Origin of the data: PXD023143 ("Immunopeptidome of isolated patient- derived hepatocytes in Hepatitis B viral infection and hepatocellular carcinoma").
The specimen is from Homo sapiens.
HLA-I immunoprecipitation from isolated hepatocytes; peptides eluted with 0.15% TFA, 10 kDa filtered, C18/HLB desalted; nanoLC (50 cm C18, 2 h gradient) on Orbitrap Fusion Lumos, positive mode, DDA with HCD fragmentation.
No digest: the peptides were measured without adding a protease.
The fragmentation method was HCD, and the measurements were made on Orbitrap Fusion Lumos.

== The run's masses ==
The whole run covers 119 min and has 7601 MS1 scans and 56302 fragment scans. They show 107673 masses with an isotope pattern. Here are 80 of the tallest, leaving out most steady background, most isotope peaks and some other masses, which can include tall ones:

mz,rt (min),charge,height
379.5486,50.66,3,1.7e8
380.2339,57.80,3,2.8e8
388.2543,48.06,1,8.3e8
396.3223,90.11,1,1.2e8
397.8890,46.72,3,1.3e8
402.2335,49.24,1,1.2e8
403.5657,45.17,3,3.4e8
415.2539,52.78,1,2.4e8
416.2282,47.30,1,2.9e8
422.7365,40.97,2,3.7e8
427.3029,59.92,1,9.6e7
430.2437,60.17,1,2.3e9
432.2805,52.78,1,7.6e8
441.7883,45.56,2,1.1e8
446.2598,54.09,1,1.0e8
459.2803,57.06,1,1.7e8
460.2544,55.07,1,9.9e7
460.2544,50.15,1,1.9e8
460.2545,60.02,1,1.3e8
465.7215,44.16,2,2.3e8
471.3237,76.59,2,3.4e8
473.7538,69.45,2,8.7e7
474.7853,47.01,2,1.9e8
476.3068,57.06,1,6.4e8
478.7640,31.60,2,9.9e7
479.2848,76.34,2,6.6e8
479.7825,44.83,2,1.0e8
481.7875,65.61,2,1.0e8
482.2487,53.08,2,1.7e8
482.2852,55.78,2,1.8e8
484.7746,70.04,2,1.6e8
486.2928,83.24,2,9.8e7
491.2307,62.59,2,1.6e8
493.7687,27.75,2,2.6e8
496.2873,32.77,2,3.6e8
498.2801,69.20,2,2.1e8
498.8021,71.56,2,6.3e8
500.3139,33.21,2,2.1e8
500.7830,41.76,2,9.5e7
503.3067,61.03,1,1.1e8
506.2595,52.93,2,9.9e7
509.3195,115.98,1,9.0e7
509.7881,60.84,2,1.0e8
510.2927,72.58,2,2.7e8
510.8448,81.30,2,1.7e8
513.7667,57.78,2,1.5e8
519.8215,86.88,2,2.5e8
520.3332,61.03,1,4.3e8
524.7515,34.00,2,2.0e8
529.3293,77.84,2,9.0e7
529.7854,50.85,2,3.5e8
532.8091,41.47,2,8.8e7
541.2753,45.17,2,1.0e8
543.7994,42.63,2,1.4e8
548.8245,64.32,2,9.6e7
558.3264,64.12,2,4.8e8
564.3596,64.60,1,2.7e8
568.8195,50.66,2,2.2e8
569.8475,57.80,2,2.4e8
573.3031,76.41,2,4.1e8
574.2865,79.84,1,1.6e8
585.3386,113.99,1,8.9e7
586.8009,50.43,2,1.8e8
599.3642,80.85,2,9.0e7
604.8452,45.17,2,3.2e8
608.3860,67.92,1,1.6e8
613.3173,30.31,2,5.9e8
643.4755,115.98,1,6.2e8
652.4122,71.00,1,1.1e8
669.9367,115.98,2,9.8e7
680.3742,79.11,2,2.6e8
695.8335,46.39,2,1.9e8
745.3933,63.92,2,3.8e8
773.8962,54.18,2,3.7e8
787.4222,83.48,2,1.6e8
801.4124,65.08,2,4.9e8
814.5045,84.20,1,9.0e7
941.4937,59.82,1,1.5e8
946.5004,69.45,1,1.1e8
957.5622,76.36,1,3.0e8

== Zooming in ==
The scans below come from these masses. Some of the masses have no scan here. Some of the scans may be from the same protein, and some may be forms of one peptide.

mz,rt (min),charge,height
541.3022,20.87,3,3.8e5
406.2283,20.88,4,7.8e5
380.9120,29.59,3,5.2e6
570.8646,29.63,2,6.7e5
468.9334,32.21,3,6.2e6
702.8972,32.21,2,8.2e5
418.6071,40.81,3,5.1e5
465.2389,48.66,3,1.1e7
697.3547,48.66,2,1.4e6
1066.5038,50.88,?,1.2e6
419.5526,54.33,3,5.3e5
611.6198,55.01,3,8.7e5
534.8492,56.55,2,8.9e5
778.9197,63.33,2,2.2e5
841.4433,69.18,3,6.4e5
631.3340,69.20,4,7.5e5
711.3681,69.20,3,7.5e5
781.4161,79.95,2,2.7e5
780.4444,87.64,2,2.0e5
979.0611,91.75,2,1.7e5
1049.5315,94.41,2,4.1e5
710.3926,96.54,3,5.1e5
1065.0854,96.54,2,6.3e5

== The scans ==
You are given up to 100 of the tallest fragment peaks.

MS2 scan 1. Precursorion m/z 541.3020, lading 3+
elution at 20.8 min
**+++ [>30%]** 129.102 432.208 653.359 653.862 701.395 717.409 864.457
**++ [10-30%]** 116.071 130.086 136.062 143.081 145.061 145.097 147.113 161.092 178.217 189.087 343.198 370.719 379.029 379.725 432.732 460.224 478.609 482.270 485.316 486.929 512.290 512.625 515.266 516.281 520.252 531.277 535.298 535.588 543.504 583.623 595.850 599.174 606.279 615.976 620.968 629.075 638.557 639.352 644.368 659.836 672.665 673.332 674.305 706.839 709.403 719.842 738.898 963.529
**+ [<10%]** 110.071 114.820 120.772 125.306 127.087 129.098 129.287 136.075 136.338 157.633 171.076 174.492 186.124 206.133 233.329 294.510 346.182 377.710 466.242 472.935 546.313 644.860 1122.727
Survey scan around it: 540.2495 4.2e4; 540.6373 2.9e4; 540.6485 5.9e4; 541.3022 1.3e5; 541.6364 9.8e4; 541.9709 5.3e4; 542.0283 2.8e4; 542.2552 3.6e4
Peak labels: y1 147.113, y5 516.281, y6 644.368, y7 701.395, y8 864.457, y8(2+) 432.732, y9 963.529, y9(2+) 482.270, y10(2+) 546.313, y11(2+) 595.850, y12(2+) 653.359, y13(2+) 717.409, y13(3+) 478.609, y14(3+) 512.290, b2 189.087, b4 432.208, b5 531.277, b7(2+) 379.725, b12(2+) 639.352, y1-18 129.102, y1-17 130.086, y2-17(2+) 116.071, b2-18 171.076, b7-18(2+) 370.719, a2 161.092, prec-18(3+) 535.298, int GK 186.124, int KDV 343.198, Imm-Y 136.075, y12(2+)+i 653.862
Peptide candidates:
#1 STKDVKVYGKGNPTK (very strong)
Source protein: Carbamoyl-phosphate synthase [ammonia], mitochondrial (CPS1, P31327)

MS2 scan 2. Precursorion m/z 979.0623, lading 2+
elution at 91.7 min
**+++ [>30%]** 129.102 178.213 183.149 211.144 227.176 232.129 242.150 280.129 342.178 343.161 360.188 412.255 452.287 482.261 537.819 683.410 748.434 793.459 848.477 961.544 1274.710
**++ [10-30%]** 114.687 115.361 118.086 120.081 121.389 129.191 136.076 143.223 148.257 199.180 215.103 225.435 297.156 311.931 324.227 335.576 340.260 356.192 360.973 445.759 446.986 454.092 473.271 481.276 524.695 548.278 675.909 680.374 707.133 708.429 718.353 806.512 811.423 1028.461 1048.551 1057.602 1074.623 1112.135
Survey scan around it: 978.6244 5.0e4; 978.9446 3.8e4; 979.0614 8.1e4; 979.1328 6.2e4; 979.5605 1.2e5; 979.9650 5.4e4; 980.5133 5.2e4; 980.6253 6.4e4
Peak labels: y1 118.086, y2 232.129, y3 360.188, y4 473.271, y6 683.410, b2 227.176, b3 340.260, b9 793.459, b11 961.544, b12 1074.623, b14 1274.710, y2-17 215.103, y3-18 342.178, y3-17 343.161, b12-17 1057.602, a2 199.180, int IAG 242.150, int PLI 324.227, int IQN 356.192, int PLIQ 452.287, int PALAE 482.261
Peptide candidates:
#1 ILIAGGPGNPALAEPLIQNV (very strong)
Source protein: Carbamoyl-phosphate synthase [ammonia], mitochondrial (CPS1, P31327)

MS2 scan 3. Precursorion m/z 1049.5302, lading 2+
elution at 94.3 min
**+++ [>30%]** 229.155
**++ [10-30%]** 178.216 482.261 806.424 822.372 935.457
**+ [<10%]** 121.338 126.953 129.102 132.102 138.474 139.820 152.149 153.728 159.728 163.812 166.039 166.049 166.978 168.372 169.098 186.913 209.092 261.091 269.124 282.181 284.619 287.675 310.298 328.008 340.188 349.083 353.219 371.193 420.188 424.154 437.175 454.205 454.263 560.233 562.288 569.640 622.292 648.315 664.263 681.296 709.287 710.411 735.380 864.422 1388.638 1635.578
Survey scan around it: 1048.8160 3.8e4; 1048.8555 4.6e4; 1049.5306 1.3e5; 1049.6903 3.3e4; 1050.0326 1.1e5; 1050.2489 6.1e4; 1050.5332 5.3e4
Peak labels: y1 132.102, y2 229.155, y7 710.411, b2 261.091, b3 424.154, b6 709.287, b7 822.372, b8 935.457, y3-18 340.188, a6 681.296, int PA 169.098, int PGN 269.124, int PAL 282.181, int PALA 353.219, int PALAE 482.261
Peptide candidates:
#1 MEYDGILIAGGPGNPALAEPL (strong)
Source protein: Carbamoyl-phosphate synthase [ammonia], mitochondrial (CPS1, P31327)

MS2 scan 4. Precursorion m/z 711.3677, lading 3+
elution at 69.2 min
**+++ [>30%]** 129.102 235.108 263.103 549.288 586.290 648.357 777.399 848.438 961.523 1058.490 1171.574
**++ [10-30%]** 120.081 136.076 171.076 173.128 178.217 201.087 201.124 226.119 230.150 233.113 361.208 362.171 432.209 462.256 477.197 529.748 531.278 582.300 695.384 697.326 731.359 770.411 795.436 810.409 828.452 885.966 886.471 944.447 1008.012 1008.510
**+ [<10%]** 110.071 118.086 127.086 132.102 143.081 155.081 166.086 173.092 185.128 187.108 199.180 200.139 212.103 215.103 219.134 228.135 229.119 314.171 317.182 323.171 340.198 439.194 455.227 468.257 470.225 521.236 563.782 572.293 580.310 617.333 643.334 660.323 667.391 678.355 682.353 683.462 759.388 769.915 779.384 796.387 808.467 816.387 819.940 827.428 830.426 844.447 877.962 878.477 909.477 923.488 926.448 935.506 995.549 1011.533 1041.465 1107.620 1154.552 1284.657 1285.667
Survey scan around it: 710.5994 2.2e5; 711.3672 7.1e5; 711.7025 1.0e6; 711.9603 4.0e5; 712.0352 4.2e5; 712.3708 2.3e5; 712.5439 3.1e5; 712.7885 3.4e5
Peak labels: y1 118.086, y2 233.113, y3 361.208, y4 462.256, y5 549.288, y6 648.357, y7 777.399, y8 848.438, y9 961.523, y15(2+) 828.452, y16(2+) 885.966, y17(2+) 935.506, b2 263.103, b3 362.171, b4 477.197, b7 816.387, b8 944.447, b9 1058.490, b9(2+) 529.748, b10 1171.574, b10(2+) 586.290, b11 1284.657, b12(2+) 678.355, b18(2+) 1008.012, y2-18 215.103, y5-18 531.278, y7-18 759.388, y8-18 830.426, y15-17(2+) 819.940, b9-17 1041.465, b9-17(2+) 521.236, b10-17 1154.552, a2 235.108, int AE-28 173.092, int IA 185.128, int VS 187.108, int NL-28 200.139, int AE 201.087, int EV-28 201.124, int PN 212.103, int NL 228.135, int EV 229.119, int TK 230.150, int IAE 314.171, int STK 317.182, int PNK 340.198, int STKD 432.209, int DPNK 455.227, int PNKQ 468.257, int PNKQN 582.300, int PNKQNL 695.384, Imm-F 120.081, y16(2+)+i 886.471, b18(2+)+i 1008.510, b11+i 1285.667
Peptide candidates:
#1 DFVDPNKQNLIAEVSTKDV (very strong)
Source protein: Carbamoyl-phosphate synthase [ammonia], mitochondrial (CPS1, P31327)

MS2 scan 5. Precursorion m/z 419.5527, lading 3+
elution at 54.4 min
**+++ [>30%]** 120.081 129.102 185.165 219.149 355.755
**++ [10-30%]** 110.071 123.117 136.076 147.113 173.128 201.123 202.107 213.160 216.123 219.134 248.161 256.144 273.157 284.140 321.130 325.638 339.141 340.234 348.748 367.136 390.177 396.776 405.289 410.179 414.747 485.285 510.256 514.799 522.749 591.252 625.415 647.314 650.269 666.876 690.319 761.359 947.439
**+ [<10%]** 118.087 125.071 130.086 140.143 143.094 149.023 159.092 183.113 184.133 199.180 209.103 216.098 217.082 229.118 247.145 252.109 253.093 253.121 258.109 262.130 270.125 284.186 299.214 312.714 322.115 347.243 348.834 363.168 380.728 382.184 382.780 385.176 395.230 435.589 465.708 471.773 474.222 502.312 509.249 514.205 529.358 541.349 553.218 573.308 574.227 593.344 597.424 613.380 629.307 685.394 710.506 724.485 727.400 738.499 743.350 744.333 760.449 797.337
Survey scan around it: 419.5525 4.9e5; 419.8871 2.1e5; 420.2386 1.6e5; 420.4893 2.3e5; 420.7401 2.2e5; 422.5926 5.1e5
Peak labels: y1 147.113, y2 248.161, y3 395.230, y4 510.256, y5 647.314, y6 761.359, y7 947.439, y7(2+) 474.222, y8(2+) 522.749, y8(3+) 348.834, b2 213.160, y1-18 129.102, y1-17 130.086, y5-18 629.307, y6-18 743.350, y6-17 744.333, y7-17(2+) 465.708, a2 185.165, int NHD 367.136, int NHDF 514.205, int WNHD 553.218, int PWNHD 650.269, int PWNHDF 797.337, Imm-H 110.071, Imm-F 120.081, Imm-W 159.092
Peptide candidates:
#1 LVPWNHDFTK (very strong)
Source protein: Carbamoyl-phosphate synthase [ammonia], mitochondrial (CPS1, P31327)

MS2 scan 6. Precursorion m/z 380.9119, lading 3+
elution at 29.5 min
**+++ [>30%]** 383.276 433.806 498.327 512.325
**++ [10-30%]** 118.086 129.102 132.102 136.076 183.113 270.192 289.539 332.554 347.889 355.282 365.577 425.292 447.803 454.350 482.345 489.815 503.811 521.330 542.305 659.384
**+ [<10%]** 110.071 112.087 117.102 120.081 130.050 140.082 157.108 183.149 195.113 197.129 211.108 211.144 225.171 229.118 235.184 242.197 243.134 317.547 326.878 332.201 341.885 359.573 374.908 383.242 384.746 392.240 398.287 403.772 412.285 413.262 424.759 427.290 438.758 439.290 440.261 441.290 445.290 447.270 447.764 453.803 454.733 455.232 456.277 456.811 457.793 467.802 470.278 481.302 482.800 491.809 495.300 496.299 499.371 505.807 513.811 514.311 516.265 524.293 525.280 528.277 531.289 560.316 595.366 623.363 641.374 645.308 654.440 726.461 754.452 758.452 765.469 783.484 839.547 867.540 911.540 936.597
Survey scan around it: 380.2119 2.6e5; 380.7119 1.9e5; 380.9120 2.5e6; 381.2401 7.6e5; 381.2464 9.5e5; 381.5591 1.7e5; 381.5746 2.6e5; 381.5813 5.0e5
Peak labels: y1 118.086, y5 531.289, y6 659.384, y7 758.452, b2 270.192, b3 383.276, b4 482.345, b7(2+) 412.285, b8(2+) 447.803, b9(2+) 512.325, y2-18 229.118, y6-18 641.374, b7-17(2+) 403.772, b8-17(2+) 439.290, b9-17(2+) 503.811, a2 242.197, a3 355.282, a4 454.350, prec-18(3+) 374.908, int KRGA 413.262, Imm-R-17 112.087
Peptide candidates:
#1 RLLVKRGAEV (very strong)
Source protein: Carbamoyl-phosphate synthase [ammonia], mitochondrial (CPS1, P31327)

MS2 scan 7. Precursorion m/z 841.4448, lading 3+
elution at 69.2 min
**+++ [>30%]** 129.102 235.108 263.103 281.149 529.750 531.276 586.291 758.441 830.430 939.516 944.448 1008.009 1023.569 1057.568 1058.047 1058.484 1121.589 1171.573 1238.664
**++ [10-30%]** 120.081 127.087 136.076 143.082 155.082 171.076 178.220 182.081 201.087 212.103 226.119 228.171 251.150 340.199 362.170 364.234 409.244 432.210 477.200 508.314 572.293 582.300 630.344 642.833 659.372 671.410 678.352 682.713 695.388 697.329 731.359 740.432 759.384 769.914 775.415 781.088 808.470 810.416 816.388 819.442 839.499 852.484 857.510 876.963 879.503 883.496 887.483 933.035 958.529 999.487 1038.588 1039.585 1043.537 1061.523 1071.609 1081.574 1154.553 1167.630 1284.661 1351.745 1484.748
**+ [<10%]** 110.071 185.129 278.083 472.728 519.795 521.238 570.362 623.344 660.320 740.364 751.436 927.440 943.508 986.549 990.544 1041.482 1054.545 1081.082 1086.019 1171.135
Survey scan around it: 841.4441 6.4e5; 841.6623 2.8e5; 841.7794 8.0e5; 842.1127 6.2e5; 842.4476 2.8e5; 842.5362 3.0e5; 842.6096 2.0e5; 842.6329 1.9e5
Relative to scan 4, this peptide measures about 390.23 Da heavier. Shared peaks include that scan's b8, b9, b9(2+), b10, b10(2+), b11, b12(2+) and b18(2+). Shifted by that mass: that scan's y1 to 508.314 (y4 here), y2 to 623.344 (y5 here), y3 to 751.436 (y6 here), y4 to 852.484 (y7 here), y5 to 939.516 (y8 here).
Peak labels: y1 182.081, y2 281.149, y3 409.244, y4 508.314, y5 623.344, y6 751.436, y7 852.484, y8 939.516, y9 1038.588, y9(2+) 519.795, y10 1167.630, y11 1238.664, y12 1351.745, y18(2+) 1023.569, y19(2+) 1081.082, b2 263.103, b3 362.170, b4 477.200, b7 816.388, b8 944.448, b8(2+) 472.728, b9 1058.484, b9(2+) 529.750, b10 1171.573, b10(2+) 586.291, b11 1284.661, b11(2+) 642.833, b12(2+) 678.352, b13 1484.748, b18(2+) 1008.009, b20(2+) 1121.589, b21(2+) 1171.135, b9-17(2+) 521.238, b10-17 1154.553, b18-17(2+) 999.487, a2 235.108, int IA 185.129, int AE 201.087, int PN 212.103, int VK 228.171, int PNK 340.199, int STKD 432.210, int PNKQN 582.300, int PNKQNL 695.388, Imm-F 120.081, Imm-Y 136.076, y9+i 1039.585
Peptide candidates:
#1 DFVDPNKQNLIAEVSTKDVKVY (very strong)
Source protein: Carbamoyl-phosphate synthase [ammonia], mitochondrial (CPS1, P31327)

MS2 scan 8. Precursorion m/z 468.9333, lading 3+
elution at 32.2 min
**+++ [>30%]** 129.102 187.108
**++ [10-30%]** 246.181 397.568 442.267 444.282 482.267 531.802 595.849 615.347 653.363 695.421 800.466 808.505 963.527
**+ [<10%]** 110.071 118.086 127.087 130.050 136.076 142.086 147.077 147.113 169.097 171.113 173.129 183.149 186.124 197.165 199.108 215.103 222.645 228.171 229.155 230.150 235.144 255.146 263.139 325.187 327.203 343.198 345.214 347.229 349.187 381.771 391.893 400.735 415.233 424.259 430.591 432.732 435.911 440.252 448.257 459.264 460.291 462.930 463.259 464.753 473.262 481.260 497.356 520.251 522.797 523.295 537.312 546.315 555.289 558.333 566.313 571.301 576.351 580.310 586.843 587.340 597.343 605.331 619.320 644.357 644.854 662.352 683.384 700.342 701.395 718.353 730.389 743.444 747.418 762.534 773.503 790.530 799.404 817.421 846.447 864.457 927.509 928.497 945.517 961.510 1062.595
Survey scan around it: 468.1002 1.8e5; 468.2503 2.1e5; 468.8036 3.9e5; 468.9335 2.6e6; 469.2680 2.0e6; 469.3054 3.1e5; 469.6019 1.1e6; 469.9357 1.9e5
Peak labels: y1 118.086, y2 246.181, y3 347.229, y4 444.282, y4(2+) 222.645, y6 615.347, y7 743.444, y8 800.466, y8(2+) 400.735, y9 963.527, y9(2+) 482.267, y10 1062.595, y10(2+) 531.802, y11(2+) 595.849, y11(3+) 397.568, y12(3+) 430.591, b2 215.103, b3 343.198, b4 442.267, b5 605.331, b6 662.352, b9 961.510, b9(2+) 481.260, b11(2+) 580.310, b12(2+) 644.357, y2-18 228.171, y2-17 229.155, y9-18 945.517, y9-18(2+) 473.262, y10-18(2+) 522.797, y11-18(2+) 586.843, y11-17(2+) 587.340, b3-18 325.187, b4-18 424.259, b8-18(2+) 415.233, b11-18(2+) 571.301, a2 187.108, prec-18(3+) 462.930, prec-17(3+) 463.259, int PT-28 171.113, int GK 186.124, int PT 199.108, int TK 230.150, int VY-28 235.144, int VY 263.139, int PTK 327.203, int YGK 349.187, int KVYG 448.257, Imm-Y 136.076, y10-18(2+)+i 523.295, b12(2+)+i 644.854
Peptide candidates:
#1 DVKVYGKGNPTKV (very strong)
Source protein: Carbamoyl-phosphate synthase [ammonia], mitochondrial (CPS1, P31327)

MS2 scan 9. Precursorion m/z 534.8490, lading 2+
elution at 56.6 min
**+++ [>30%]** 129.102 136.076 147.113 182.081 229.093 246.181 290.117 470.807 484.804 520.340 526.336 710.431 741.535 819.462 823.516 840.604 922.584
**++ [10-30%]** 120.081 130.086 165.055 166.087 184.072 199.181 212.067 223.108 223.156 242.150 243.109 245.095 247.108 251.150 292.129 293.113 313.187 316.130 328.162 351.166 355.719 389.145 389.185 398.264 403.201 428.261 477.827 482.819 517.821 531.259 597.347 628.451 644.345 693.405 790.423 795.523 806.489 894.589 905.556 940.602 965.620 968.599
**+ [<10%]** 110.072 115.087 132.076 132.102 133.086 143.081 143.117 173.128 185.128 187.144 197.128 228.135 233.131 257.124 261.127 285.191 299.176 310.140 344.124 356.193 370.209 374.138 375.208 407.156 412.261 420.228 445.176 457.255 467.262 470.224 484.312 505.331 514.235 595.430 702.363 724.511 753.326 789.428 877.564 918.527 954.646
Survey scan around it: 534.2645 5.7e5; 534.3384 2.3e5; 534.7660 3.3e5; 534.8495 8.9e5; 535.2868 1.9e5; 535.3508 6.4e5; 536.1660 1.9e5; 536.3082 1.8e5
Peak labels: y1 147.113, y2 246.181, y5 628.451, y6 741.535, y7 840.604, y8 954.646, y8(2+) 477.827, b2 229.093, b3 328.162, b5 597.347, b5(2+) 299.176, b6 710.431, b6(2+) 355.719, b7 823.516, b7(2+) 412.261, b8 922.584, y1-18 129.102, y1-17 130.086, y6-17 724.511, b2-17 212.067, b6-17 693.405, b7-17 806.489, b8-17 905.556, a7 795.523, a8 894.589, prec-17(2+) 526.336
Peptide candidates:
#1 NNVIRLLVK (very strong)
Source protein: Carbamoyl-phosphate synthase [ammonia], mitochondrial (CPS1, P31327)

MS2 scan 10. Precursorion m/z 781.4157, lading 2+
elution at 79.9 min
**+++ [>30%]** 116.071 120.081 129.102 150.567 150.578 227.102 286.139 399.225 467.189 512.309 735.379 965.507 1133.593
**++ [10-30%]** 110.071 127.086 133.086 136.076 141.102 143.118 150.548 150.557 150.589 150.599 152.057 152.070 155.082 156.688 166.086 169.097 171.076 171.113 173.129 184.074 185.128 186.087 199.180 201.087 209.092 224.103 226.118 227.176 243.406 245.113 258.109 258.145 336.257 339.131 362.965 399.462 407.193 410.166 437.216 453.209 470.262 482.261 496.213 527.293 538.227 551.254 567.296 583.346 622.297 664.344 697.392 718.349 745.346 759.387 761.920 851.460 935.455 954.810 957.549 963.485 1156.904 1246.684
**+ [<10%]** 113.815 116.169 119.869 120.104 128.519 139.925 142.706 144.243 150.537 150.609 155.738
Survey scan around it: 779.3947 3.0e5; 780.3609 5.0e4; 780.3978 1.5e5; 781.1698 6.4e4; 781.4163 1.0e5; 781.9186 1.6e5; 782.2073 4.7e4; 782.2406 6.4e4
Peak labels: y1 116.071, y2 245.113, b3 286.139, b4 399.225, b5 512.309, b6 583.346, b8 697.392, b10 851.460, b11 965.507, b13 1133.593, b14 1246.684, y2-18 227.102, y5-18 482.261, a3 258.145, int AGG 186.087, int PGNPA 437.216
Peptide candidates:
#1 DGILIAGGPGNPALAEP (very strong)
Source protein: Carbamoyl-phosphate synthase [ammonia], mitochondrial (CPS1, P31327)

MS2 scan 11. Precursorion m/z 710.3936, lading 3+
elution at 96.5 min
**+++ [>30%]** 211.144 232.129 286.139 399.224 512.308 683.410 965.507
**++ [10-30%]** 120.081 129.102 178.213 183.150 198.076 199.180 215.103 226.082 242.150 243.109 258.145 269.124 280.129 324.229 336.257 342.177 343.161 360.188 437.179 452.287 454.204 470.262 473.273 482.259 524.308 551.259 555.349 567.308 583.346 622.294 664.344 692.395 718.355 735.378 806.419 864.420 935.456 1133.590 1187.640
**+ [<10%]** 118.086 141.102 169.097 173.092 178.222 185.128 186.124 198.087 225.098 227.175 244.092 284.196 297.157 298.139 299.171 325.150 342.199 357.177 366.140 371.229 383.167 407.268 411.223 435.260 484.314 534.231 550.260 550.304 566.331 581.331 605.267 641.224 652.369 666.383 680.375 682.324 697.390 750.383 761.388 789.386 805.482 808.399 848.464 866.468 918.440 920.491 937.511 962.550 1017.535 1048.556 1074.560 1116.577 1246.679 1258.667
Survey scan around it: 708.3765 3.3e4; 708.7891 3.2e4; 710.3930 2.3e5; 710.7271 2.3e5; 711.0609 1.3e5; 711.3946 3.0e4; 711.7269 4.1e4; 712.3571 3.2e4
Relative to scan 2, the neutral mass is about 172.05 Da heavier. Shared peaks include scan 2's y1, y2, y3, y4 and y6. Moved by the same mass: scan 2's b2 to 399.224 (b4 here), b3 to 512.308 (b5 here), b9 to 965.507 (b11 here), b11 to 1133.590 (b13 here), b12 to 1246.679 (b14 here).
Peak labels: y1 118.086, y2 232.129, y3 360.188, y4 473.273, y6 683.410, b3 286.139, b4 399.224, b5 512.308, b6 583.346, b8 697.390, b11 965.507, b13 1133.590, b14 1246.679, y2-17 215.103, y3-18 342.177, y3-17 343.161, y6-17 666.383, y8-17 866.468, b13-17 1116.577, a3 258.145, a4 371.229, a5 484.314, a6 555.349, a11 937.511, int IAG 242.150, int PGN 269.124, int AEP-18 280.129, int GIL 284.196, int AEP 298.139, int IAGG 299.171, int PLI 324.229, int LAEP 411.223, int PLIQ 452.287, int PALAE 482.259, int PLIQN 566.331
Peptide candidates:
#1 DGILIAGGPGNPALAEPLIQNV (very strong)
Source protein: Carbamoyl-phosphate synthase [ammonia], mitochondrial (CPS1, P31327)

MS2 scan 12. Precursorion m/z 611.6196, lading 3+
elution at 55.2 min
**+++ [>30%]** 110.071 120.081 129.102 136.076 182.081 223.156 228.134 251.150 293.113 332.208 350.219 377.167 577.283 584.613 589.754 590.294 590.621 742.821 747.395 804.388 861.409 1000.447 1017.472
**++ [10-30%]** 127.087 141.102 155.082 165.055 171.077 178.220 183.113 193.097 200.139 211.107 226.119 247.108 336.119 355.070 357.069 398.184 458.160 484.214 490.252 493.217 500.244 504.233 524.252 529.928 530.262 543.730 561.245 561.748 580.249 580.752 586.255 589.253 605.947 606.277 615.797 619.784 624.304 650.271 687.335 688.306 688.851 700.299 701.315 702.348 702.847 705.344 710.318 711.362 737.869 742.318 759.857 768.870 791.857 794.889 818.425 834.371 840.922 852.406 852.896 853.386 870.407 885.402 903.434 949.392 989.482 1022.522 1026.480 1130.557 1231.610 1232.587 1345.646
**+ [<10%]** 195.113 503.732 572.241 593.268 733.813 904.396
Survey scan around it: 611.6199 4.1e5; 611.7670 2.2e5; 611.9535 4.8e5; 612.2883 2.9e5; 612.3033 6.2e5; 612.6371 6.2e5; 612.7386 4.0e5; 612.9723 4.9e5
Peak labels: y1 182.081, y3 458.160, y4 586.255, y6 834.371, y7 949.392, y8(2+) 543.730, y11(2+) 742.318, y12(2+) 791.857, b2 251.150, b3 350.219, b6 747.395, b8(2+) 500.244, b10(2+) 624.304, y2-18 293.113, y7-64 885.402, y11-64(2+) 710.318, y11-17(2+) 733.813, y12-64(2+) 759.857, b3-18 332.208, a2 223.156, prec-17(3+) 605.947, int PWN 398.184, int FTKM(+15.99) 524.252, int PWNHD 650.271, Imm-H 110.071, Imm-F 120.081, Imm-Y 136.076, prec-17(3+)+i 606.277, y11(2+)+i 742.821
Peptide candidates:
#1 HLVPWNHDFTKM(+15.99)EY (very strong)
Source protein: Carbamoyl-phosphate synthase [ammonia], mitochondrial (CPS1, P31327)

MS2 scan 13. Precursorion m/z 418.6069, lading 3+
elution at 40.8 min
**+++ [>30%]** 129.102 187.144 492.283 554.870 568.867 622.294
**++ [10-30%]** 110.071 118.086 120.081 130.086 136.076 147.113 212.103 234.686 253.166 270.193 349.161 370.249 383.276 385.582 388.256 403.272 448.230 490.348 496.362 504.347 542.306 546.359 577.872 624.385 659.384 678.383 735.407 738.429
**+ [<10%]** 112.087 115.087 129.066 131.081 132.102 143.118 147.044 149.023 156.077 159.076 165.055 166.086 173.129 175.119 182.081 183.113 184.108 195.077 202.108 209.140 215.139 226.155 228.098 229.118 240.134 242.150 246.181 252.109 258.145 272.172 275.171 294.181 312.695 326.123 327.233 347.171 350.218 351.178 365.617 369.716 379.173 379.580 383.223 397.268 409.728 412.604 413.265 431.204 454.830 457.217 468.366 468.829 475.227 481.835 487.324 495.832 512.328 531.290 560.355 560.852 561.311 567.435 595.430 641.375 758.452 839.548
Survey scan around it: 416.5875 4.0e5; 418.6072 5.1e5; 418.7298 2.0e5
Relative to scan 6, this peptide measures about 113.09 Da heavier. The peaks in common include scan 6's y1, y5, y6 and y7. Shifted by that mass, divided by the ion's charge: that scan's b2 to 383.276 (b3 here), b3 to 496.362 (b4 here), b4 to 595.430 (b5 here), b7(2+) to 468.829 (b8(2+) here), b8(2+) to 504.347 (b9(2+) here).
Peak labels: y1 118.086, y5 531.290, y6 659.384, y7 758.452, b2 270.193, b3 383.276, b4 496.362, b5 595.430, b8(2+) 468.829, b9(2+) 504.347, b10(2+) 568.867, y2-18 229.118, y6-18 641.375, b2-17 253.166, b9-17(2+) 495.832, b10-17(2+) 560.355, a4 468.366, a5 567.435, prec-18(3+) 412.604, int KRGA 413.265, Imm-R-17 112.087
Peptide candidates:
#1 IRLLVKRGAEV (very strong)
Source protein: Carbamoyl-phosphate synthase [ammonia], mitochondrial (CPS1, P31327)

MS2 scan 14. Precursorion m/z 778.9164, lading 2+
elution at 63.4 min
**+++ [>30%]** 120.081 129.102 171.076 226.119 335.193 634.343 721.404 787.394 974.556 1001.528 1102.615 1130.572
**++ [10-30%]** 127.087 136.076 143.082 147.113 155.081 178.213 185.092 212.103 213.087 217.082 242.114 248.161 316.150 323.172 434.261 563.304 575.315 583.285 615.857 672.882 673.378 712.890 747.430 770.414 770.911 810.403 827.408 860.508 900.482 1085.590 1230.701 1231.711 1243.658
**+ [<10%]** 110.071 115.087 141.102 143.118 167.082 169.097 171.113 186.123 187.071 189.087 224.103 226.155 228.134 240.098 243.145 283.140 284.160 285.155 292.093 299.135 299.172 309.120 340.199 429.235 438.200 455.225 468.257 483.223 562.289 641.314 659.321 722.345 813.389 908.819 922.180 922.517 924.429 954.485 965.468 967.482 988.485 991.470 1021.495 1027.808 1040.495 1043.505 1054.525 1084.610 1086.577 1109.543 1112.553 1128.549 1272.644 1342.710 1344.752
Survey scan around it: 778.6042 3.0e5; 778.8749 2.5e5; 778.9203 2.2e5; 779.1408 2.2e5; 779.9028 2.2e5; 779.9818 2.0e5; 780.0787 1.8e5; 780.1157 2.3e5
Peak labels: y1 147.113, y2 248.161, y3 335.193, y4 434.261, y5 563.304, y6 634.343, y7 747.430, y8 860.508, y9 974.556, y10 1102.615, y11 1230.701, y11(2+) 615.857, y12 1344.752, y12(2+) 672.882, y13(2+) 721.404, b2 213.087, b4 455.225, b5 583.285, b7 810.403, b10(2+) 562.289, y1-18 129.102, y10-18 1084.610, y10-17 1085.590, y13-17(2+) 712.890, b3-18 309.120, b4-17 438.200, a2 185.092, a3 299.135, int EVS 316.150, int PNK 340.199, int PNKQ 468.257, y12(2+)+i 673.378, y11+i 1231.711
Peptide candidates:
#1 DPNKQNLIAEVSTK (very strong)
Source protein: Carbamoyl-phosphate synthase [ammonia], mitochondrial (CPS1, P31327)

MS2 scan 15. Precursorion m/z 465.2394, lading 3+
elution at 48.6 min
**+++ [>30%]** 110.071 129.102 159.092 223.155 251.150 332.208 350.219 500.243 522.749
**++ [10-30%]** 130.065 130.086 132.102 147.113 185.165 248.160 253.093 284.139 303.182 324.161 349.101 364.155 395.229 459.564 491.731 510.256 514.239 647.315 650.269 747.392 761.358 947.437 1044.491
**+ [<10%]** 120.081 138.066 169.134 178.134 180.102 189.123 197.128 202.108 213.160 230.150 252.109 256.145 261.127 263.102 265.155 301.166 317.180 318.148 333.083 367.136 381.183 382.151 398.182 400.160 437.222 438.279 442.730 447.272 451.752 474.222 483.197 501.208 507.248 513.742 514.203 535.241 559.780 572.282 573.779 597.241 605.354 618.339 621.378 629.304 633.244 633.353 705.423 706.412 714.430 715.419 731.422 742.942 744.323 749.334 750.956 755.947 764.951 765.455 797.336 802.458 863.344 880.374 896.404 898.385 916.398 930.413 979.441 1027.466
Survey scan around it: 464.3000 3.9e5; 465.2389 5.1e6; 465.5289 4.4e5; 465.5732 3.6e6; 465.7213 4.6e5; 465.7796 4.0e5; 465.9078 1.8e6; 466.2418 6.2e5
Against scan 5, this peptide measures about 137.06 Da heavier. Shared peaks include that scan's y2, y3, y4, y5, y6, y7, y7(2+) and y8(2+). Shifted by that mass: scan 5's b2 to 350.219 (b3 here).
Peak labels: y1 147.113, y2 248.160, y3 395.229, y4 510.256, y5 647.315, y5(2+) 324.161, y6 761.358, y6(2+) 381.183, y7 947.437, y7(2+) 474.222, y8 1044.491, y8(2+) 522.749, y9(2+) 572.282, b2 251.150, b3 350.219, b4 447.272, b5 633.353, b5(2+) 317.180, b6 747.392, b7(2+) 442.730, b8(2+) 500.243, b9(2+) 573.779, y1-18 129.102, y1-17 130.086, y2-18 230.150, y5-18 629.304, y7-17 930.413, y8-17 1027.466, y8-18(2+) 513.742, y8-17(2+) 514.239, b3-18 332.208, b8-17(2+) 491.731, a2 223.155, a5 605.354, prec-17(3+) 459.564, int VP-28 169.134, int LV-28 185.165, int VP 197.128, int LV 213.160, int NH 252.109, int HD 253.093, int PW-28 256.145, int DF 263.102, int PW 284.139, int NHD 367.136, int PWN 398.182, int HDF 400.160, int HDFT 501.208, int NHDF 514.203, int PWNH 535.241, int PWNHD 650.269, int PWNHDF 797.336, Imm-H 110.071, Imm-F 120.081, Imm-W 159.092
Peptide candidates:
#1 HLVPWNHDFTK (very strong)
Source protein: Carbamoyl-phosphate synthase [ammonia], mitochondrial (CPS1, P31327)

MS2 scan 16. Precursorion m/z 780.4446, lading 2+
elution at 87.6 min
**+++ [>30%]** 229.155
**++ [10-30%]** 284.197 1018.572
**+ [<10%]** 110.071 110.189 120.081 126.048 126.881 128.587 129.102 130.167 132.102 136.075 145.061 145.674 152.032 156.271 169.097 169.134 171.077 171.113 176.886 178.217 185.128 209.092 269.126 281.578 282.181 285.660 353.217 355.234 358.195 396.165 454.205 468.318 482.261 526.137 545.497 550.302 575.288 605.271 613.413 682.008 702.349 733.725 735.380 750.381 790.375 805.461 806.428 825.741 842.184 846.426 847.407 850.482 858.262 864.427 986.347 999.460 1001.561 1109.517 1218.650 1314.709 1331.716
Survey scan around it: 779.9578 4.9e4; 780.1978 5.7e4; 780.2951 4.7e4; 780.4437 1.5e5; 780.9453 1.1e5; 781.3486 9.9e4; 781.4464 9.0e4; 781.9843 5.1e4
Relative to scan 3, the neutral mass is about 538.17 Da lighter. Shared peaks include that scan's y1 and y2. Moved by the same mass: that scan's b6 to 171.113 (b2 here), b7 to 284.197 (b3 here).
Peak labels: y1 132.102, y2 229.155, y3 358.195, b2 171.113, b3 284.197, b5 468.318, b10 850.482, b12 1018.572, b15 1331.716, b15-17 1314.709, int PA 169.097, int IA 185.128, int PGN 269.126, int PAL 282.181, int PALA 353.217, int LIAG 355.234, int PALAE 482.261, int PGNPAL 550.302
Peptide candidates:
#1 GILIAGGPGNPALAEPL (very strong)
Source protein: Carbamoyl-phosphate synthase [ammonia], mitochondrial (CPS1, P31327)

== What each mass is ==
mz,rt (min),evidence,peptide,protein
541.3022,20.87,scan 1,STKDVKVYGKGNPTK,CPS1
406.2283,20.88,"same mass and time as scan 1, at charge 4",STKDVKVYGKGNPTK,CPS1
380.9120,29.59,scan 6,RLLVKRGAEV,CPS1
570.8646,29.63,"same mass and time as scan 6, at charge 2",RLLVKRGAEV,CPS1
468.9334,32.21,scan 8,DVKVYGKGNPTKV,CPS1
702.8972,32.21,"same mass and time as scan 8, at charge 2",DVKVYGKGNPTKV,CPS1
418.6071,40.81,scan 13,IRLLVKRGAEV,CPS1
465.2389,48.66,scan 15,HLVPWNHDFTK,CPS1
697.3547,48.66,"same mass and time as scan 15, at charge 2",HLVPWNHDFTK,CPS1
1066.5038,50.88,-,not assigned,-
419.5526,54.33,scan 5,LVPWNHDFTK,CPS1
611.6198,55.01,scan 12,HLVPWNHDFTKM(+15.99)EY,CPS1
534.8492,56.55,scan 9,NNVIRLLVK,CPS1
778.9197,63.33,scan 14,DPNKQNLIAEVSTK,CPS1
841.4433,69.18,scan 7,DFVDPNKQNLIAEVSTKDVKVY,CPS1
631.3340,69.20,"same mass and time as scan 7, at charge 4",DFVDPNKQNLIAEVSTKDVKVY,CPS1
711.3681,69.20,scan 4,DFVDPNKQNLIAEVSTKDV,CPS1
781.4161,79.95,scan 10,DGILIAGGPGNPALAEP,CPS1
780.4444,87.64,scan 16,GILIAGGPGNPALAEPL,CPS1
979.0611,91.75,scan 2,ILIAGGPGNPALAEPLIQNV,CPS1
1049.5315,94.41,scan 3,MEYDGILIAGGPGNPALAEPL,CPS1
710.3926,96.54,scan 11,DGILIAGGPGNPALAEPLIQNV,CPS1
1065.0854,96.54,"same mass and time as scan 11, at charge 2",DGILIAGGPGNPALAEPLIQNV,CPS1

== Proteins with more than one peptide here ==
- Scans 1, 2, 3, 4, 5, 6, 7, 8, 9, 10, 11, 12, 13, 14, 15 and 16: 16 peptides of Carbamoyl-phosphate synthase [ammonia], mitochondrial (CPS1, P31327). These scans cover residues 191-220 and 229-278 of its 1500 residues.